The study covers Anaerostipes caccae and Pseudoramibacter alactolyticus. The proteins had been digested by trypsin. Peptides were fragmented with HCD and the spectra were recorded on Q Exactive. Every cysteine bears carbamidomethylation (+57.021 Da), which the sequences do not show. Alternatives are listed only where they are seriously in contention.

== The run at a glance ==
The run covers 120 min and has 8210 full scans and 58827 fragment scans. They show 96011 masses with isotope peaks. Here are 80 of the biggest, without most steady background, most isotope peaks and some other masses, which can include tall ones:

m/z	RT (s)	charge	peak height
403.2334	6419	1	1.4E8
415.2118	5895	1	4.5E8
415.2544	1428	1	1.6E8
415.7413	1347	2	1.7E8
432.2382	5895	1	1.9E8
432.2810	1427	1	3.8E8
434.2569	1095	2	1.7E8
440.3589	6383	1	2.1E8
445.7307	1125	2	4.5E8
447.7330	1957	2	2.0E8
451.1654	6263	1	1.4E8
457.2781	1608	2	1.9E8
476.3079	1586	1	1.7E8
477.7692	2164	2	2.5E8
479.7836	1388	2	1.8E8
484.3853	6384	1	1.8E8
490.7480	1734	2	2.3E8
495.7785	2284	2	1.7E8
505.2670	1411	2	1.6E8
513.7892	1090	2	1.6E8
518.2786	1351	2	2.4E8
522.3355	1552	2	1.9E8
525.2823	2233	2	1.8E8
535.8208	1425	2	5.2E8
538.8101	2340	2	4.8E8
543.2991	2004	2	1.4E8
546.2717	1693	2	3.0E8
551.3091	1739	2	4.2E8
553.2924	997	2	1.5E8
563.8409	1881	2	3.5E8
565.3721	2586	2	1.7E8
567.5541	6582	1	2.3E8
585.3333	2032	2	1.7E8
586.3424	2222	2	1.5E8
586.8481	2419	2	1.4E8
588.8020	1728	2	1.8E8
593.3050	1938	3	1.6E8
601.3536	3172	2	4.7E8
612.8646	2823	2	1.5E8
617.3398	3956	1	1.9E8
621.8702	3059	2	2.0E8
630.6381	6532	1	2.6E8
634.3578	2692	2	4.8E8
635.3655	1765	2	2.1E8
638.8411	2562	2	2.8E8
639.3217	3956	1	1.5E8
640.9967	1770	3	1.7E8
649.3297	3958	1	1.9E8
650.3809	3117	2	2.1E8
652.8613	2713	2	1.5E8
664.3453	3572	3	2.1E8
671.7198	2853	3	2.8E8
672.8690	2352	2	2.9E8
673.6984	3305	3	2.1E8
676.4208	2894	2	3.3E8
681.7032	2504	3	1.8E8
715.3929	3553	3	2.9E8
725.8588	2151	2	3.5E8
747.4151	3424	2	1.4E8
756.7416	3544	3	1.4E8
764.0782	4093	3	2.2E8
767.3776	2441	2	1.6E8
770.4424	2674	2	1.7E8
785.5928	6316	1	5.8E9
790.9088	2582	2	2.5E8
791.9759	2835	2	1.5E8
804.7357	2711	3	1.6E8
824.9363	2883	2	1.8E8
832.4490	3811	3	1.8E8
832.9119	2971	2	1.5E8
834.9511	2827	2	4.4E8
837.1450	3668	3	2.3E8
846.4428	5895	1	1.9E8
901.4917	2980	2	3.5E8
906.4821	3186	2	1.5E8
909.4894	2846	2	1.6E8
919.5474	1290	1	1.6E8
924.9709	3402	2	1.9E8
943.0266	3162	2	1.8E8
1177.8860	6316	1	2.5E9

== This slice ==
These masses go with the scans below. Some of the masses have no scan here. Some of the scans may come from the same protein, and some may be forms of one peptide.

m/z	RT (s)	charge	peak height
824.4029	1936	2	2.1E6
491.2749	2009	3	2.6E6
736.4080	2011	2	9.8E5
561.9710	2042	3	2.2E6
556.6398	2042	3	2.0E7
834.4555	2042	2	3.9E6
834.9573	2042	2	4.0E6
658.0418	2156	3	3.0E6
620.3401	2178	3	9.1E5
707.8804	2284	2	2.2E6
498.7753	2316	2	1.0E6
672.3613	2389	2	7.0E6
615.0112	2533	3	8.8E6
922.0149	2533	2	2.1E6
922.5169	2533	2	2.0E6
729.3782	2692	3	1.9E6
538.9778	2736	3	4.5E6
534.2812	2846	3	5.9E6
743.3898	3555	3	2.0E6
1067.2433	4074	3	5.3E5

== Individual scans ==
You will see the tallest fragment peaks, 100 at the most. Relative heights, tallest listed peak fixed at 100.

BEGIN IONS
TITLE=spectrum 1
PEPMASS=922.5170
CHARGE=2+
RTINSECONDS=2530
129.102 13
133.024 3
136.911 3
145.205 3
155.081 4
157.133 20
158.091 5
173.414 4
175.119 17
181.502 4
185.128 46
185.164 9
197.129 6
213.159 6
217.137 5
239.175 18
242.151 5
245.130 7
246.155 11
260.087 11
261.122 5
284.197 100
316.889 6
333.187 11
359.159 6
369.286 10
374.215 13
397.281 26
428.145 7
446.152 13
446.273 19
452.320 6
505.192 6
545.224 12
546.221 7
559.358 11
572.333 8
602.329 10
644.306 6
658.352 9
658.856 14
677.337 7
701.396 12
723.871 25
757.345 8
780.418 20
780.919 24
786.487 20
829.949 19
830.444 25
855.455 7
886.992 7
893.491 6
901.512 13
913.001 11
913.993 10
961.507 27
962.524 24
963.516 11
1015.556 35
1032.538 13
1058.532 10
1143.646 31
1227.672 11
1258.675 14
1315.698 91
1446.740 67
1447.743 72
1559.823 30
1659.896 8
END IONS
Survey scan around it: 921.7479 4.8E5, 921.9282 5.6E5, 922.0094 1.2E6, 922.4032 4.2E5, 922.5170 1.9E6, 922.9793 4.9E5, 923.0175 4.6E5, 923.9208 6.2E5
Candidate peptides:
* ALVIMGDKNDNLILSAR isolated at M+1, secure, 99%
From: Large ribosomal subunit protein uL4 (rplD, B0MGT8, Anaerostipes caccae)
Annotation: a2 = 157.13, y1-NH3 = 158.09, y1 = 175.12, b2 = 185.13, internal LV-CO = 185.16, internal LV = 213.16, internal IM-CO = 217.14, internal IM = 245.13, y2 = 246.16, b3 = 284.20, y3 = 333.19, a4 = 369.29, b4 = 397.28, y4 = 446.27, y5 = 559.36, y10^2+ = 572.33, y12^2+ = 658.35, y12^2+ M+1 = 658.86, y13^2+ = 723.87, y14^2+ = 780.42, y14^2+ M+1 = 780.92, y7 = 786.49, y15^2+ = 829.95, y15^2+ M+1 = 830.44, y8 = 901.51, p-H2O^2+ = 913.00, y9 = 1015.56, y10 = 1143.65, y11 = 1258.68, y12 = 1315.70, y13 = 1446.74, y13 M+1 = 1447.74, y14 = 1559.82

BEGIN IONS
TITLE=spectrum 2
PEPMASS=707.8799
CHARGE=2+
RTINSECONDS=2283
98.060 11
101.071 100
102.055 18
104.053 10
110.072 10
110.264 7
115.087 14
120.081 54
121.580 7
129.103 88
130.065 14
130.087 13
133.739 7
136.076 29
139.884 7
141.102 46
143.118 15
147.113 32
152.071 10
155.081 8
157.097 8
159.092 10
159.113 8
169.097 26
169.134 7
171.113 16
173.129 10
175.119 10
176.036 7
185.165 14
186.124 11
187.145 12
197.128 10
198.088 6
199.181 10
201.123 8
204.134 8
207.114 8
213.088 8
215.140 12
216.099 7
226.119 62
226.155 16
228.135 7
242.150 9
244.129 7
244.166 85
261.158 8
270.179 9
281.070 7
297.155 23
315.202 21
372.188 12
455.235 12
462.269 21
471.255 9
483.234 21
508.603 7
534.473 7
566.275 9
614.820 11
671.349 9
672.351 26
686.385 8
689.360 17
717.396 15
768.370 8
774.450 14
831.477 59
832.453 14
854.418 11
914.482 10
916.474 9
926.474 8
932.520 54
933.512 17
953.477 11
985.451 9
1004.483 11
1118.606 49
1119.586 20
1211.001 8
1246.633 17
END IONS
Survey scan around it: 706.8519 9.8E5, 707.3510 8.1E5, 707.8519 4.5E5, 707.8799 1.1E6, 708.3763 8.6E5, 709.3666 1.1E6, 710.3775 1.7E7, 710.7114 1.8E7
Candidate peptides:
* APQWTGGGVVFAPK, secure, 99%
From: Large ribosomal subunit protein uL4 (rplD, B0MGT8, Anaerostipes caccae)
Annotation: immonium Q = 101.07, immonium F = 120.08, y1-H2O = 129.10, y1-NH3 = 130.09, a2 = 141.10, y1 = 147.11, internal GV = 157.10, immonium W = 159.09, b2 = 169.10, internal TGG-H2O = 198.09, internal TGG = 216.10, internal PQ = 226.12, y2-H2O = 226.16, y2 = 244.17, b3 = 297.16, y3 = 315.20, y4 = 462.27, b4 = 483.23, b5-H2O = 566.28, y12-H2O^2+ = 614.82, y13^2+ = 672.35, y8 = 774.45, y9 = 831.48, b9 = 854.42, y10 = 932.52, b10 = 953.48, y11 = 1118.61

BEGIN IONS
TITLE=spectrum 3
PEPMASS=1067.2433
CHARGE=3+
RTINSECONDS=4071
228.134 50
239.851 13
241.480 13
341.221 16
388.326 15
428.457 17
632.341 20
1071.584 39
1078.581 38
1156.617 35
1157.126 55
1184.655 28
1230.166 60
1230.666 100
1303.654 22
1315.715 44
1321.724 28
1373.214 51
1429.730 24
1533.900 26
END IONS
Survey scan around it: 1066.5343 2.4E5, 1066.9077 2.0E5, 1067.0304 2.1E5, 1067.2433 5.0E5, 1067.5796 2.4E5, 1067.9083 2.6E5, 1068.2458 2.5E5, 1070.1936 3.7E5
Candidate peptides:
* LNLNDGIFGVEINEHLVHLAVVSQLANNR isolated at M+1, probable, 90%
From: Large ribosomal subunit protein uL4 (rplD, B0MGT8, Anaerostipes caccae)
Annotation: b2 = 228.13, b3 = 341.22, y10 = 1071.58, y19^2+ = 1078.58, y21^2+ = 1156.62, y21^2+ M+1 = 1157.13, y11 = 1184.66, y22^2+ = 1230.17, y22^2+ M+1 = 1230.67, y12 = 1321.72, y26^2+ = 1429.73, y14 = 1533.90

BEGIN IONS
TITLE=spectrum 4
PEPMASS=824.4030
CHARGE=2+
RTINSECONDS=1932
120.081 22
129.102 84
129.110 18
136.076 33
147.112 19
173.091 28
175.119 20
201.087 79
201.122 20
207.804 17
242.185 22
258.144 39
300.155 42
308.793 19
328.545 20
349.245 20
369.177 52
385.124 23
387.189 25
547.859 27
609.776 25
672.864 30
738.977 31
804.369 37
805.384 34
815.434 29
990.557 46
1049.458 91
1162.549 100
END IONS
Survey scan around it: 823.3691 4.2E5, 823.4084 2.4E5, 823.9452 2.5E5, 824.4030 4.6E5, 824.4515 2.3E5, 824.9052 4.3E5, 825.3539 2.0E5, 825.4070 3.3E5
Candidate peptides:
* AEVSVLNMEGNEVEK, secure, 98%
From: Large ribosomal subunit protein uL4 (rplD, B0MGT8, Anaerostipes caccae)
Annotation: y1-H2O = 129.10, y1 = 147.11, a2 = 173.09, b2 = 201.09, y2-H2O = 258.14, b3 = 300.16, b4-H2O = 369.18, b4 = 387.19, y7 = 804.37, y9 = 1049.46, y10 = 1162.55

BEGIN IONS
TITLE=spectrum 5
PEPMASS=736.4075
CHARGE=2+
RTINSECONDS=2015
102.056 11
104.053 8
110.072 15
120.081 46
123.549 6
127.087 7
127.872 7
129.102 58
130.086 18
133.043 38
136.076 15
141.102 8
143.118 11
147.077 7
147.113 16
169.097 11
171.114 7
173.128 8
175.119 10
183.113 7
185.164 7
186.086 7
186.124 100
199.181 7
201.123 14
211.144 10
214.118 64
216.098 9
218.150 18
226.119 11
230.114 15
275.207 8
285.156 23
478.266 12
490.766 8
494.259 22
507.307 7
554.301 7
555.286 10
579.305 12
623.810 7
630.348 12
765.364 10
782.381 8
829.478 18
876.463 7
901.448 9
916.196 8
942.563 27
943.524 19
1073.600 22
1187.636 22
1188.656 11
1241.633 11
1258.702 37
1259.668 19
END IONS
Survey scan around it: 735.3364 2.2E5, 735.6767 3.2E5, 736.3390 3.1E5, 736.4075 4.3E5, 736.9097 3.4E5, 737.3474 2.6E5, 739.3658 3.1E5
Candidate peptides:
* NVANMLNNLNVKK, secure, 99%
From: Large ribosomal subunit protein uL4 (rplD, B0MGT8, Anaerostipes caccae)
Annotation: immonium M = 104.05, y1-H2O = 129.10, y1-NH3 = 130.09, y1 = 147.11, a2 = 186.12, b2 = 214.12, y2 = 275.21, b3 = 285.16, y7 = 829.48, y8 = 942.56, y9 = 1073.60, y10 = 1187.64, y11 = 1258.70

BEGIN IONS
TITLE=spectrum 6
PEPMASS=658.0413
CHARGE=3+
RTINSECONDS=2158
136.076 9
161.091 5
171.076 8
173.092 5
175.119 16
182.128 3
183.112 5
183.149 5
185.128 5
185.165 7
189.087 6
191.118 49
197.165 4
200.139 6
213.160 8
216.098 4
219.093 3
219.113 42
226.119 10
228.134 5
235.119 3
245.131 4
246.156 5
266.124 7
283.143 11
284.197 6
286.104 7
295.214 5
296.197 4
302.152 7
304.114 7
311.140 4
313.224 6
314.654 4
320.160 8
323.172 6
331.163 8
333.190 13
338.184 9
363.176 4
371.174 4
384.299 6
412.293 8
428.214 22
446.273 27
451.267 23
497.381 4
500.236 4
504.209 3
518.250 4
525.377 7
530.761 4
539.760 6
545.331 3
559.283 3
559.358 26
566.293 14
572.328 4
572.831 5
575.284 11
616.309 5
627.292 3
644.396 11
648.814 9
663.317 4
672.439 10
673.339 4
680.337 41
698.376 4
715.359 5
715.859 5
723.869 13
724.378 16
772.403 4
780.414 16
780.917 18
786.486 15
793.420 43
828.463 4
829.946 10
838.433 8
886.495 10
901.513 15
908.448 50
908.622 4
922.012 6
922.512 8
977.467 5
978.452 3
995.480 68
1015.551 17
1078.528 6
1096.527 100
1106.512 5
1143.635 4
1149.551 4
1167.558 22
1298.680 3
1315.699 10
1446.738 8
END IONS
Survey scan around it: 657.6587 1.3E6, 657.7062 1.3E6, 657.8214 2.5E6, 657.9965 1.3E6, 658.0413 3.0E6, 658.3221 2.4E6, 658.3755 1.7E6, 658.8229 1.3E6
Candidate peptides:
* KALVIMGDKNDNLILSAR isolated at M+1, secure, 99%
From: Large ribosomal subunit protein uL4 (rplD, B0MGT8, Anaerostipes caccae)
Annotation: y1 = 175.12, b2-H2O = 182.13, b2-NH3 = 183.11, b2 = 200.14, y2 = 246.16, internal ALV = 284.20, b3-H2O = 295.21, b3-NH3 = 296.20, internal IMG = 302.15, b3 = 313.22, y3 = 333.19, a4 = 384.30, b4 = 412.29, y4 = 446.27, a5 = 497.38, b5 = 525.38, y5 = 559.36, y10^2+ = 572.33, y10^2+ M+1 = 572.83, y6 = 672.44, b13-NH3^2+ = 698.38, y13-NH3^2+ = 715.36, y13-NH3^2+ M+1 = 715.86, y13^2+ = 723.87, y14^2+ = 780.41, y14^2+ M+1 = 780.92, y7 = 786.49, b8 = 828.46, y15^2+ = 829.95, y16^2+ = 886.50, y8 = 901.51, y17^2+ = 922.01, y17^2+ M+1 = 922.51, y9 = 1015.55, y12-NH3 = 1298.68, y12 = 1315.70, y13 = 1446.74

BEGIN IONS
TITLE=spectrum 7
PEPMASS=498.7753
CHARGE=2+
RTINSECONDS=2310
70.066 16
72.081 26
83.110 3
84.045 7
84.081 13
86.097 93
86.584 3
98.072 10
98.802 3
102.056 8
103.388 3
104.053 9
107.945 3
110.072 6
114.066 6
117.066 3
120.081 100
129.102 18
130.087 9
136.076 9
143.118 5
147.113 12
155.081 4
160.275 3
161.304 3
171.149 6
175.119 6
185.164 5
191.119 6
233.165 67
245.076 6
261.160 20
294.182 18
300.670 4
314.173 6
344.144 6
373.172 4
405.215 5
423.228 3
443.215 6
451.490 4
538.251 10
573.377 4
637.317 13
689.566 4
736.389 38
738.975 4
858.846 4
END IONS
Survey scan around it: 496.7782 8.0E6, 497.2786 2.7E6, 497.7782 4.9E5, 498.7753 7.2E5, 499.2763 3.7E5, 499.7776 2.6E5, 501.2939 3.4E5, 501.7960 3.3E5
Candidate peptides:
* FIVVDEFK, secure, 99%
From: Large ribosomal subunit protein uL4 (rplD, B0MGT8, Anaerostipes caccae)
Annotation: immonium V = 72.08, immonium E-H2O = 84.05, immonium K-NH3 = 84.08, immonium L/I = 86.10, immonium E = 102.06, immonium F = 120.08, y1-H2O = 129.10, y1-NH3 = 130.09, y1 = 147.11, a2 = 233.17, internal DE = 245.08, b2 = 261.16, y2 = 294.18, internal VVD = 314.17, internal VDE = 344.14, y3-H2O = 405.22, y3 = 423.23, internal VVDE = 443.22, y4 = 538.25, y5 = 637.32, y6 = 736.39

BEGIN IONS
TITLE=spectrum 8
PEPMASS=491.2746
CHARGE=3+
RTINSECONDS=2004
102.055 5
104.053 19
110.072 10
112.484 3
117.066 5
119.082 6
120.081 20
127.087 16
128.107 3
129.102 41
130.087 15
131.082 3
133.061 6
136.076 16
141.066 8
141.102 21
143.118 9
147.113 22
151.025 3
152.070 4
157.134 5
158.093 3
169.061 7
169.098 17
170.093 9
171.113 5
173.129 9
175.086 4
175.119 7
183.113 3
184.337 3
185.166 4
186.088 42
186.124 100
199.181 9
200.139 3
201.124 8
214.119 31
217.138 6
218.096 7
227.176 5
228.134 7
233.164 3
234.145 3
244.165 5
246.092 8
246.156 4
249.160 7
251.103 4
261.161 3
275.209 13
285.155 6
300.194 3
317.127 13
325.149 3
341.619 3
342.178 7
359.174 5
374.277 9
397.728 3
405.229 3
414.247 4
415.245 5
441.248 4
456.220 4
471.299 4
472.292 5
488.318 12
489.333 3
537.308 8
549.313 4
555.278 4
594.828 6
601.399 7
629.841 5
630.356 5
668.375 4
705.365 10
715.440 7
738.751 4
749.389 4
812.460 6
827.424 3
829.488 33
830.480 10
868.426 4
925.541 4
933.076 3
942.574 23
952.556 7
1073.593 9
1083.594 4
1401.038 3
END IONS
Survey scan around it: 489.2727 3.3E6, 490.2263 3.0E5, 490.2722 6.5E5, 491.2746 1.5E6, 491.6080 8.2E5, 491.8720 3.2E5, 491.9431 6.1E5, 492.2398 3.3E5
The same neutral mass as scan 5, in a different charge state and at about the same time. Recurring here: that scan's b2, b3, y1, y2, y7, y8 and y9.
Candidate peptides:
* NVANMLNNLNVKK, secure, 99%
From: Large ribosomal subunit protein uL4 (rplD, B0MGT8, Anaerostipes caccae)
Annotation: immonium M = 104.05, y1-H2O = 129.10, y1-NH3 = 130.09, y1 = 147.11, a2 = 186.12, b2 = 214.12, y2 = 275.21, b3 = 285.16, internal ANM = 317.13, internal LNN = 342.18, internal NML = 359.17, y3 = 374.28, y7^2+ = 415.25, internal NNLN = 456.22, y4-NH3 = 471.30, y4 = 488.32, y9^2+ = 537.31, y5 = 601.40, y11^2+ = 629.84, y6 = 715.44, y7-NH3 = 812.46, y7 = 829.49, y8-NH3 = 925.54, y8 = 942.57, y9 = 1073.59

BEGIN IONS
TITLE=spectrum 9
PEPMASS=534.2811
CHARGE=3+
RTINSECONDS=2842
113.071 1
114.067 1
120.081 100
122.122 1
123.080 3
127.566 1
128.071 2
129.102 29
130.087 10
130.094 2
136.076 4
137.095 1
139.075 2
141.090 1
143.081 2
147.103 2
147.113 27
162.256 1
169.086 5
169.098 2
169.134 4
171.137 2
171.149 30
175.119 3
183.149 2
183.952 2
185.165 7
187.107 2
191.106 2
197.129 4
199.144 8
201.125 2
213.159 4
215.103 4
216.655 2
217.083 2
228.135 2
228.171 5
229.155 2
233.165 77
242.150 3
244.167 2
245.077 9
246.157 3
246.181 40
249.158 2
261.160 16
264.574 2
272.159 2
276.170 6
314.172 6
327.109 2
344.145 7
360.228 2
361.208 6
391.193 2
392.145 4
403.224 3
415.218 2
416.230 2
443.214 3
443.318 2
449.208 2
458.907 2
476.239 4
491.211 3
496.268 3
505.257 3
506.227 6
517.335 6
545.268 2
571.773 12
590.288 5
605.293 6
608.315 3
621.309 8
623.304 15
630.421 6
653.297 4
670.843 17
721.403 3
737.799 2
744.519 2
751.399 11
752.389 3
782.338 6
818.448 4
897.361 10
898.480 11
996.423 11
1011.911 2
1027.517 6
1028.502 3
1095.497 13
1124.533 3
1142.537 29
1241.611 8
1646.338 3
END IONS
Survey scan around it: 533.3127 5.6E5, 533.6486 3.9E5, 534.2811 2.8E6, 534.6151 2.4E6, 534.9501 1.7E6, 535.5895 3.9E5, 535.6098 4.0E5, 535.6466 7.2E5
Compared with scan 7, the neutral mass is about 604.29 Da heavier. Recurring here: scan 7's b2 and y1. Moved by the same mass: that scan's y2 to 898.48 (y7 here), y3 to 1027.52 (y8 here), y4 to 1142.54 (y9 here), y5 to 1241.61 (y10 here).
Candidate peptides:
* FIVVDEFKFDDVK, secure, 99%
From: Large ribosomal subunit protein uL4 (rplD, B0MGT8, Anaerostipes caccae)
Annotation: immonium F = 120.08, y1-H2O = 129.10, y1-NH3 = 130.09, y1 = 147.11, internal VV-CO = 171.15, internal IV-CO = 185.17, internal VD-CO = 187.11, internal VV = 199.14, internal IV = 213.16, internal VD = 215.10, internal DE-CO = 217.08, y2-H2O = 228.17, y2-NH3 = 229.16, a2 = 233.17, internal DE = 245.08, y2 = 246.18, b2 = 261.16, internal FK = 276.17, internal VVD = 314.17, internal VDE = 344.15, b3 = 360.23, y3 = 361.21, internal DEF = 392.15, internal VVDE = 443.21, y4 = 476.24, internal VDEF = 491.21, y8-H2O^2+ = 505.26, internal KFDD = 506.23, y9^2+ = 571.77, y5-H2O = 605.29, y10^2+ = 621.31, y5 = 623.30, y11^2+ = 670.84, y6 = 751.40, y7 = 898.48, y8 = 1027.52, y9-H2O = 1124.53, y9 = 1142.54, y10 = 1241.61

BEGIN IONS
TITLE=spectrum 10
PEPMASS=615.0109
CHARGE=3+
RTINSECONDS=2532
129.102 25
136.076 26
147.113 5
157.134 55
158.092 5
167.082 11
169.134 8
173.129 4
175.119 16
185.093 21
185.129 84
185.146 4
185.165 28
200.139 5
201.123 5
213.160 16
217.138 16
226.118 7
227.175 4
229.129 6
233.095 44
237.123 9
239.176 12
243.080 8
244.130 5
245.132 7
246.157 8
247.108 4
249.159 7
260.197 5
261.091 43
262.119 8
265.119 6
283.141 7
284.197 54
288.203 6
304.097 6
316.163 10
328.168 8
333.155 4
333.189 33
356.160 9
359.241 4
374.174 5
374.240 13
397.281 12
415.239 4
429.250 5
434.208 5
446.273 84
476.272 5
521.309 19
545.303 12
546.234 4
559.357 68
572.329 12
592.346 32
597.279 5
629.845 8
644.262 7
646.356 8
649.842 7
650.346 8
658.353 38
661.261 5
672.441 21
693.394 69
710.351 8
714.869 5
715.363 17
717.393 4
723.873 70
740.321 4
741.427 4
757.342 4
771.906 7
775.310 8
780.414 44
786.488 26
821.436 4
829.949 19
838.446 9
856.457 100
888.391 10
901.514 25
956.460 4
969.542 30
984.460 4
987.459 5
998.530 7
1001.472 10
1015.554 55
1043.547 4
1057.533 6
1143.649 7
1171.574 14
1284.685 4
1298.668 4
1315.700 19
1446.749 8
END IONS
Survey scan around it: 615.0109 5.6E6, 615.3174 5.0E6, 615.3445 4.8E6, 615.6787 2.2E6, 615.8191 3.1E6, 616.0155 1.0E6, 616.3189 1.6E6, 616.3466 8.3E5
Candidate peptides:
* ALVIMGDKNDNLILSAR, secure, 99%
From: Large ribosomal subunit protein uL4 (rplD, B0MGT8, Anaerostipes caccae)
Annotation: a2 = 157.13, y1-NH3 = 158.09, internal LS-CO = 173.13, y1 = 175.12, b2 = 185.13, internal LV-CO = 185.17, internal LS = 201.12, internal LV = 213.16, internal IM-CO = 217.14, internal LI = 227.18, y2-NH3 = 229.13, internal DK = 244.13, internal IM = 245.13, y2 = 246.16, b3 = 284.20, internal MGD = 304.10, y3-NH3 = 316.16, y3 = 333.19, b4 = 397.28, y4-NH3 = 429.25, y4 = 446.27, y5 = 559.36, y10^2+ = 572.33, y11^2+ = 629.85, y12-NH3^2+ = 649.84, y12-NH3^2+ M+1 = 650.35, y12^2+ = 658.35, y6 = 672.44, y13-H2O^2+ = 714.87, y13-NH3^2+ = 715.36, y13^2+ = 723.87, y14-NH3^2+ = 771.91, y14^2+ = 780.41, y7 = 786.49, y15-NH3^2+ = 821.44, y15^2+ = 829.95, y8 = 901.51, y9-NH3 = 998.53, y9 = 1015.55, b10 = 1057.53, y10 = 1143.65, b11 = 1171.57, y12-NH3 = 1298.67, y12 = 1315.70, y13 = 1446.75
Likely co-fragmented peptide: EMIYTAFNIK/2 at m/z 615.32, with y1 = 147.11, y2 = 260.20, b2 = 261.09, b3 = 374.17, y3 = 374.24, y4 = 521.31, y5 = 592.35, y6 = 693.39, y7 = 856.46, y8 = 969.54

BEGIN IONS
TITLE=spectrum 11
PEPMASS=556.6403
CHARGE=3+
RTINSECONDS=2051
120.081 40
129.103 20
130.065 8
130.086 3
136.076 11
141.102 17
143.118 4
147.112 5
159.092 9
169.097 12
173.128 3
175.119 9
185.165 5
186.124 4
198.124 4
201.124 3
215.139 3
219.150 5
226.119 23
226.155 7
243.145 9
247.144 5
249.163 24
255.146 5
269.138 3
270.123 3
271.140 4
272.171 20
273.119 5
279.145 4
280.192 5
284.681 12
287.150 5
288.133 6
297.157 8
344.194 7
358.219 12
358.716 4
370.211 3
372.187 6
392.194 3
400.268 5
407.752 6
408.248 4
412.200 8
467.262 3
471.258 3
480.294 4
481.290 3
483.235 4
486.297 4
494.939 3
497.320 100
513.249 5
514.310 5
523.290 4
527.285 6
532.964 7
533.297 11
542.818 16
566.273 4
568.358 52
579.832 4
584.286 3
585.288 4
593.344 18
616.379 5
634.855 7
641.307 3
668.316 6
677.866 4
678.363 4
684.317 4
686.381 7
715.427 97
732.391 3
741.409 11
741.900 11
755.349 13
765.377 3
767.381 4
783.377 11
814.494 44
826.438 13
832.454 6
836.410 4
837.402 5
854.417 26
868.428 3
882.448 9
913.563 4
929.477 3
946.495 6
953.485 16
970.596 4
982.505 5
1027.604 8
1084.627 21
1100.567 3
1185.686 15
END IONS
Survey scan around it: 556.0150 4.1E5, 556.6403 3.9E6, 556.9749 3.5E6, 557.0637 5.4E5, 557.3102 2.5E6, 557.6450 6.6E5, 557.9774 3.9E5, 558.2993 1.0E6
Against scan 2, this peptide measures about 253.15 Da heavier. Recurring here: scan 2's b2, b3, b4, b9 and b10. Moved by the same mass: that scan's y1 to 400.27 (y3 here), y2 to 497.32 (y4 here), y3 to 568.36 (y5 here), y4 to 715.43 (y6 here), y8 to 1027.60 (y10 here).
Candidate peptides:
* APQWTGGGVVFAPKPR, secure, 99%
From: Large ribosomal subunit protein uL4 (rplD, B0MGT8, Anaerostipes caccae)
Annotation: immonium F = 120.08, a2 = 141.10, immonium W = 159.09, b2 = 169.10, y1 = 175.12, internal PQ-CO = 198.12, internal VF-CO = 219.15, internal PQ = 226.12, internal PK = 226.16, internal VF = 247.14, y4^2+ = 249.16, y2-NH3 = 255.15, internal WT-H2O = 270.12, internal GGGV = 271.14, y2 = 272.17, internal TGGG = 273.12, b3-H2O = 279.15, y5^2+ = 284.68, internal WT = 288.13, b3 = 297.16, y6^2+ = 358.22, y3 = 400.27, y7^2+ = 407.75, internal PQW = 412.20, y4-NH3 = 480.29, b4 = 483.24, y4 = 497.32, internal PQWT = 513.25, y10^2+ = 514.31, y15^3+ = 532.96, y15^3+ M+1 = 533.30, y11^2+ = 542.82, b5-H2O = 566.27, y5 = 568.36, b5 = 584.29, y12^2+ = 593.34, b6 = 641.31, y13-NH3^2+ = 677.87, y13-NH3^2+ M+1 = 678.36, y13^2+ = 686.38, y6 = 715.43, y14-H2O^2+ = 741.41, y14-NH3^2+ = 741.90, b8 = 755.35, y7 = 814.49, b9-H2O = 836.41, b9-NH3 = 837.40, b9 = 854.42, y8 = 913.56, b10 = 953.49, y9 = 970.60, y10 = 1027.60, y11 = 1084.63, b11 = 1100.57, y12 = 1185.69

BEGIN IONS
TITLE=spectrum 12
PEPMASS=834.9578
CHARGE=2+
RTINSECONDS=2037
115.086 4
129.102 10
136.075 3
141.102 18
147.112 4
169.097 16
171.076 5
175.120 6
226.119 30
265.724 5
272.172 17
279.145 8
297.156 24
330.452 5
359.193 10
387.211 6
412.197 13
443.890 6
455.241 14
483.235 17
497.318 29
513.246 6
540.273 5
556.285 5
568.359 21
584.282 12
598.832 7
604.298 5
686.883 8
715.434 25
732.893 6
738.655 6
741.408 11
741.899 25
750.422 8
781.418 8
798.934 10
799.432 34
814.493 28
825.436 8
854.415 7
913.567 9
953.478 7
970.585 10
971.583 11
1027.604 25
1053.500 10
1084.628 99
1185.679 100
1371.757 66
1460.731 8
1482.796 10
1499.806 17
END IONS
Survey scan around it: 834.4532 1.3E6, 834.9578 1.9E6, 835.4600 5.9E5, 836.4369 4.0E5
Candidate peptides:
* APQWTGGGVVFAPKPR isolated at M+1, secure, 99%
From: Large ribosomal subunit protein uL4 (rplD, B0MGT8, Anaerostipes caccae)
Annotation: a2 = 141.10, b2 = 169.10, y1 = 175.12, internal PQ = 226.12, y2 = 272.17, b3-H2O = 279.15, b3 = 297.16, internal PQW = 412.20, a4 = 455.24, b4 = 483.24, y4 = 497.32, internal PQWT = 513.25, a5 = 556.29, y5 = 568.36, b5 = 584.28, y6 = 715.43, y14-H2O^2+ = 741.41, y14-NH3^2+ = 741.90, y15^2+ = 798.93, y15^2+ M+1 = 799.43, y7 = 814.49, b9 = 854.42, y8 = 913.57, b10 = 953.48, y9 = 970.59, y9 M+1 = 971.58, y10 = 1027.60, y11 = 1084.63, y12 = 1185.68, y13 = 1371.76, y14-NH3 = 1482.80, y14 = 1499.81

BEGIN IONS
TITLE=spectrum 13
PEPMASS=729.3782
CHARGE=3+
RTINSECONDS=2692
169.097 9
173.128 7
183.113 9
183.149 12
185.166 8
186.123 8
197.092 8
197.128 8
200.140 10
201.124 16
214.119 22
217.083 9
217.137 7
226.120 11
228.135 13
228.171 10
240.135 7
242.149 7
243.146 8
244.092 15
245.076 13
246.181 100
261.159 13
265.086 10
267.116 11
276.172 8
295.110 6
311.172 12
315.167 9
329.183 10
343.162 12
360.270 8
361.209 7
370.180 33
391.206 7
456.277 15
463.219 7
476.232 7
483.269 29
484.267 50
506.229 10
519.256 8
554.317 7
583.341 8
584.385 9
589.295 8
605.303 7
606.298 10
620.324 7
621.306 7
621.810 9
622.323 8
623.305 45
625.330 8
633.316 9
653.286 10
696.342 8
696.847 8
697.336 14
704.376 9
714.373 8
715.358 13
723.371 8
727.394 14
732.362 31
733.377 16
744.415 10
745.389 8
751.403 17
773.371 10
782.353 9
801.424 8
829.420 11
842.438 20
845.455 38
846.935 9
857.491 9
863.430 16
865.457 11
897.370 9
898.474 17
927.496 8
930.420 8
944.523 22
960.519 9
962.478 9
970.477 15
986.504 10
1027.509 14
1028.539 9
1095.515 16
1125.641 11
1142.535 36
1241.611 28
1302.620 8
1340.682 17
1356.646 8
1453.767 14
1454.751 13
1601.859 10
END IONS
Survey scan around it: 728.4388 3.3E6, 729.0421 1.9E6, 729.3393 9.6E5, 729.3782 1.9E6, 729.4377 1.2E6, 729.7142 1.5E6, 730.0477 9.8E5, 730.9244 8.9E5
Candidate peptides:
* VNENKFIVVDEFKFDDVK isolated at M+1, secure, 99%
From: Large ribosomal subunit protein uL4 (rplD, B0MGT8, Anaerostipes caccae)
Annotation: a2 = 186.12, b2-NH3 = 197.09, b2 = 214.12, internal DE-CO = 217.08, y2-H2O = 228.17, internal NK = 243.15, internal NE = 244.09, internal DE = 245.08, y2 = 246.18, internal FI = 261.16, internal KF = 276.17, a3 = 315.17, b3 = 343.16, y3 = 361.21, y4 = 476.23, internal KFDD = 506.23, internal ENKF = 519.26, y5-H2O = 605.30, y10^2+ = 621.31, y10^2+ M+1 = 621.81, y5 = 623.31, a6 = 704.38, p-NH3^3+ = 723.37, y12^2+ = 727.39, b6 = 732.36, y6-H2O = 733.38, y6 = 751.40, b7 = 845.46, b14-NH3^2+ = 846.94, y7 = 898.47, b8-NH3 = 927.50, b8 = 944.52, b16^2+ = 970.48, y16^2+ = 986.50, y8 = 1027.51, y9 = 1142.54, y10 = 1241.61, y11 = 1340.68, y12 = 1453.77

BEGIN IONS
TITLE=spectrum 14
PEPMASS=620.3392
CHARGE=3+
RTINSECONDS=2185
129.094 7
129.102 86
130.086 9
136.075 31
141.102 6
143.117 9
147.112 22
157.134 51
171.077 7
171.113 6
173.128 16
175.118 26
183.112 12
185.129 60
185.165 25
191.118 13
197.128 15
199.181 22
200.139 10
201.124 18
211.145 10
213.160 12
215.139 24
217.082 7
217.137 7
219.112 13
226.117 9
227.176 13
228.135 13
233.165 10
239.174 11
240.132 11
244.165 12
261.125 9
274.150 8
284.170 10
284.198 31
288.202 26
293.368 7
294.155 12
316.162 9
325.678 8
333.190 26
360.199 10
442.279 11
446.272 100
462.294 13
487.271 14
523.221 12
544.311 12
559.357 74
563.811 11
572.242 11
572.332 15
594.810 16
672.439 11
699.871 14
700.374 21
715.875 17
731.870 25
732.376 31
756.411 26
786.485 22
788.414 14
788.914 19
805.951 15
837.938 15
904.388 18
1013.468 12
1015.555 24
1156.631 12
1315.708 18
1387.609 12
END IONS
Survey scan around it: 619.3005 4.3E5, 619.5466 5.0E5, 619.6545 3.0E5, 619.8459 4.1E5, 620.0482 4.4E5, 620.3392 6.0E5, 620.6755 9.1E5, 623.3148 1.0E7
Compared with scan 10, the neutral mass is about 15.98 Da heavier. Shared peaks include scan 10's y3, y4, y5, y6, y7, y9, y10^2+ and y12. Moved by the same mass, divided by the ion's charge: scan 10's y13^2+ to 731.87, y14^2+ to 788.41, y15^2+ to 837.94.
Candidate peptides:
* ALVIM[Oxidation]GDKNDNLILSAR, secure, 99%
From: Large ribosomal subunit protein uL4 (rplD, B0MGT8, Anaerostipes caccae)
Annotation: a2 = 157.13, y1 = 175.12, b2 = 185.13, b3 = 284.20, y3-NH3 = 316.16, y3 = 333.19, internal VIM[Oxidation] = 360.20, y4 = 446.27, b5 = 544.31, y5 = 559.36, y10-NH3^2+ = 563.81, y10^2+ = 572.33, y6 = 672.44, y13-CH4SO^2+ = 699.87, y13-CH4SO^2+ M+1 = 700.37, y13^2+ = 731.87, y13^2+ M+1 = 732.38, y14-CH4SO^2+ = 756.41, y7 = 786.49, y14^2+ = 788.41, y14^2+ M+1 = 788.91, y15-CH4SO^2+ = 805.95, y15^2+ = 837.94, y9 = 1015.56, y12 = 1315.71

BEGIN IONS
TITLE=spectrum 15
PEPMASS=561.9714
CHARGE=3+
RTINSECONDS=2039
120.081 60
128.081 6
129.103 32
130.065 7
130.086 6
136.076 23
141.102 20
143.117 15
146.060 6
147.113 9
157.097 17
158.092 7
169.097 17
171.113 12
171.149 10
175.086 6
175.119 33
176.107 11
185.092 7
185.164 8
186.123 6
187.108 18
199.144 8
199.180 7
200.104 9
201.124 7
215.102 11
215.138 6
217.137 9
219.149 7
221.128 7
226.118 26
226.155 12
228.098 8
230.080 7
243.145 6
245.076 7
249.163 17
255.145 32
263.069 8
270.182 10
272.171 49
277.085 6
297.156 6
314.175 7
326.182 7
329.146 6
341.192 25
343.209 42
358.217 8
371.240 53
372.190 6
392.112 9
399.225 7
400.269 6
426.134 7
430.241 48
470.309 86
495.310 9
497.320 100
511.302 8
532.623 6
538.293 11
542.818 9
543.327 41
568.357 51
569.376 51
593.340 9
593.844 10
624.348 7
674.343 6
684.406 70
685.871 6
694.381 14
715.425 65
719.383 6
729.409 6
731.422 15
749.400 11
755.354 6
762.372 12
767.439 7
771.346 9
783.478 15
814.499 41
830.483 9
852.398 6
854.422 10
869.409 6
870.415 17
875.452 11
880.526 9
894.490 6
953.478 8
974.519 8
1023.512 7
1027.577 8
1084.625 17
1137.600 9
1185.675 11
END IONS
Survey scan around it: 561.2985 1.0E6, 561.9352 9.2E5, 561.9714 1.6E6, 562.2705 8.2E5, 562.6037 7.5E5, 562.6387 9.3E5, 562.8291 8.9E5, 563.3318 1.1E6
Against scan 11, this peptide measures about 15.99 Da heavier. Shared peaks include that scan's y5, y6, y6^2+, y7, y11, y11^2+, y12 and y12^2+. Shifted by that mass, divided by the ion's charge: scan 11's b8 to 771.35, b9 to 870.42, y13^2+ to 694.38, y15^3+ to 538.29.
Candidate peptides:
* APQW[Oxidation]TGGGVVFAPKPR, probable, 90%
From: Large ribosomal subunit protein uL4 (rplD, B0MGT8, Anaerostipes caccae)
Annotation: immonium F = 120.08, a2 = 141.10, y1-NH3 = 158.09, b2 = 169.10, y1 = 175.12, y4^2+ = 249.16, y2-NH3 = 255.15, y2 = 272.17, b3 = 297.16, y6^2+ = 358.22, y3 = 400.27, y4 = 497.32, y15^3+ = 538.29, y11^2+ = 542.82, y5 = 568.36, y12^2+ = 593.34, y12^2+ M+1 = 593.84, y13-NH3^2+ = 685.87, y13^2+ = 694.38, y6 = 715.43, y14-H2O^2+ = 749.40, b8 = 771.35, y7 = 814.50, b9-H2O = 852.40, b9 = 870.42, y11 = 1084.63, y12 = 1185.68

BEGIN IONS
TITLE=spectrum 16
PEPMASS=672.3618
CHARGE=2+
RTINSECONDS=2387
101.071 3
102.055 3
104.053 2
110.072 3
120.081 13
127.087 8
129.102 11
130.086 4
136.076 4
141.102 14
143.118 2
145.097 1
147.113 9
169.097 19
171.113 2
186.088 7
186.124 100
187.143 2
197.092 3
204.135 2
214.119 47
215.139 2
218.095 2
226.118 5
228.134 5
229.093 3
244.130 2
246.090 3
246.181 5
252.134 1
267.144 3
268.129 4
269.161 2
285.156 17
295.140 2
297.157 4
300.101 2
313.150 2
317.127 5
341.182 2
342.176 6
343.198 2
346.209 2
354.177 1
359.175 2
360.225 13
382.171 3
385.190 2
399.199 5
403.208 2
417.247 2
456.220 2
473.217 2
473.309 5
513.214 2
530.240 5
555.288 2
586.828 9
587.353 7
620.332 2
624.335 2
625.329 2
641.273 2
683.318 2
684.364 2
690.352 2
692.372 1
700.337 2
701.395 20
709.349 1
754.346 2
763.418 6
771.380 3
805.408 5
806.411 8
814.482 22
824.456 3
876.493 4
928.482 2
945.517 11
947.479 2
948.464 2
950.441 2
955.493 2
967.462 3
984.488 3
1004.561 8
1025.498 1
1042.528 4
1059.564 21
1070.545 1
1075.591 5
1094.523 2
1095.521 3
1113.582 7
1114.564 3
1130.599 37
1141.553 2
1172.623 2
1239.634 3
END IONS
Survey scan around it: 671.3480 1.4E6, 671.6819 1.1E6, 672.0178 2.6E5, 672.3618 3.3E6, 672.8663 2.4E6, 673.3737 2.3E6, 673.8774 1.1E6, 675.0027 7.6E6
Against scan 5, the neutral mass is about 128.09 Da lighter. The peaks in common include that scan's b2, b3 and y1. Moved by the same mass: scan 5's y7 to 701.40 (y6 here), y8 to 814.48 (y7 here), y9 to 945.52 (y8 here), y10 to 1059.56 (y9 here), y11 to 1130.60 (y10 here).
Candidate peptides:
* NVANMLNNLNVK, secure, 99%
From: Large ribosomal subunit protein uL4 (rplD, B0MGT8, Anaerostipes caccae)
Annotation: immonium M = 104.05, y1-H2O = 129.10, y1-NH3 = 130.09, internal VA-CO = 143.12, y1 = 147.11, internal VA = 171.11, internal AN = 186.09, a2 = 186.12, b2-NH3 = 197.09, b2 = 214.12, internal NM-CO = 218.10, internal LN = 228.13, internal NN = 229.09, internal NM = 246.09, y2 = 246.18, b3-H2O = 267.14, b3-NH3 = 268.13, b3 = 285.16, internal ANM = 317.13, internal LNN = 342.18, y3-NH3 = 343.20, internal NML = 359.18, y3 = 360.23, b4-NH3 = 382.17, b4 = 399.20, internal NNLN = 456.22, internal NMLN = 473.22, y4 = 473.31, b5-NH3 = 513.21, b5 = 530.24, y5 = 587.35, y6-NH3 = 684.36, y6 = 701.40, y7 = 814.48, y8 = 945.52, b9-NH3 = 967.46, b9 = 984.49, y9-NH3 = 1042.53, y9 = 1059.56, y10-NH3 = 1113.58, y10 = 1130.60
Likely co-fragmented peptide: ATPAGAIAQFAAAGK/2 at m/z 672.87, with y2 = 204.14, b4 = 341.18, y4 = 346.21, y5 = 417.25, y7 = 692.37, y9 = 876.49, y12 = 1075.59

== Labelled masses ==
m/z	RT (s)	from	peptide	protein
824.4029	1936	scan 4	AEVSVLNMEGNEVEK	rplD
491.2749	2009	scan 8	NVANMLNNLNVKK	rplD
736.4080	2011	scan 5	NVANMLNNLNVKK	rplD
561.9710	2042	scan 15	APQW[Oxidation]TGGGVVFAPKPR	rplD
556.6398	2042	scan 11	APQWTGGGVVFAPKPR	rplD
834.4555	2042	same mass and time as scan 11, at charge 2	APQWTGGGVVFAPKPR	rplD
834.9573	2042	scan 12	APQWTGGGVVFAPKPR isolated at M+1	rplD
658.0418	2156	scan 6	KALVIMGDKNDNLILSAR isolated at M+1	rplD
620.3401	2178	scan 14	ALVIM[Oxidation]GDKNDNLILSAR	rplD
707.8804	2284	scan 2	APQWTGGGVVFAPK	rplD
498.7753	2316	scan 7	FIVVDEFK	rplD
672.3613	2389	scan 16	NVANMLNNLNVK	rplD
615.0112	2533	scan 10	ALVIMGDKNDNLILSAR	rplD
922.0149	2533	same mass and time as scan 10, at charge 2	ALVIMGDKNDNLILSAR	rplD
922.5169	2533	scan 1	ALVIMGDKNDNLILSAR isolated at M+1	rplD
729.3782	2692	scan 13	VNENKFIVVDEFKFDDVK isolated at M+1	rplD
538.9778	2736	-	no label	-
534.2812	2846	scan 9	FIVVDEFKFDDVK	rplD
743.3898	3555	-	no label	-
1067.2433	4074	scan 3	LNLNDGIFGVEINEHLVHLAVVSQLANNR isolated at M+1	rplD

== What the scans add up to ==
- Scans 1, 2, 3, 4, 5, 6, 7, 8, 9, 10, 11, 12, 13, 14, 15 and 16: 11 peptides of Large ribosomal subunit protein uL4 (rplD, B0MGT8, Anaerostipes caccae). These scans cover residues 2-45, 80-95, 118-135 and 138-167 of its 206 residues.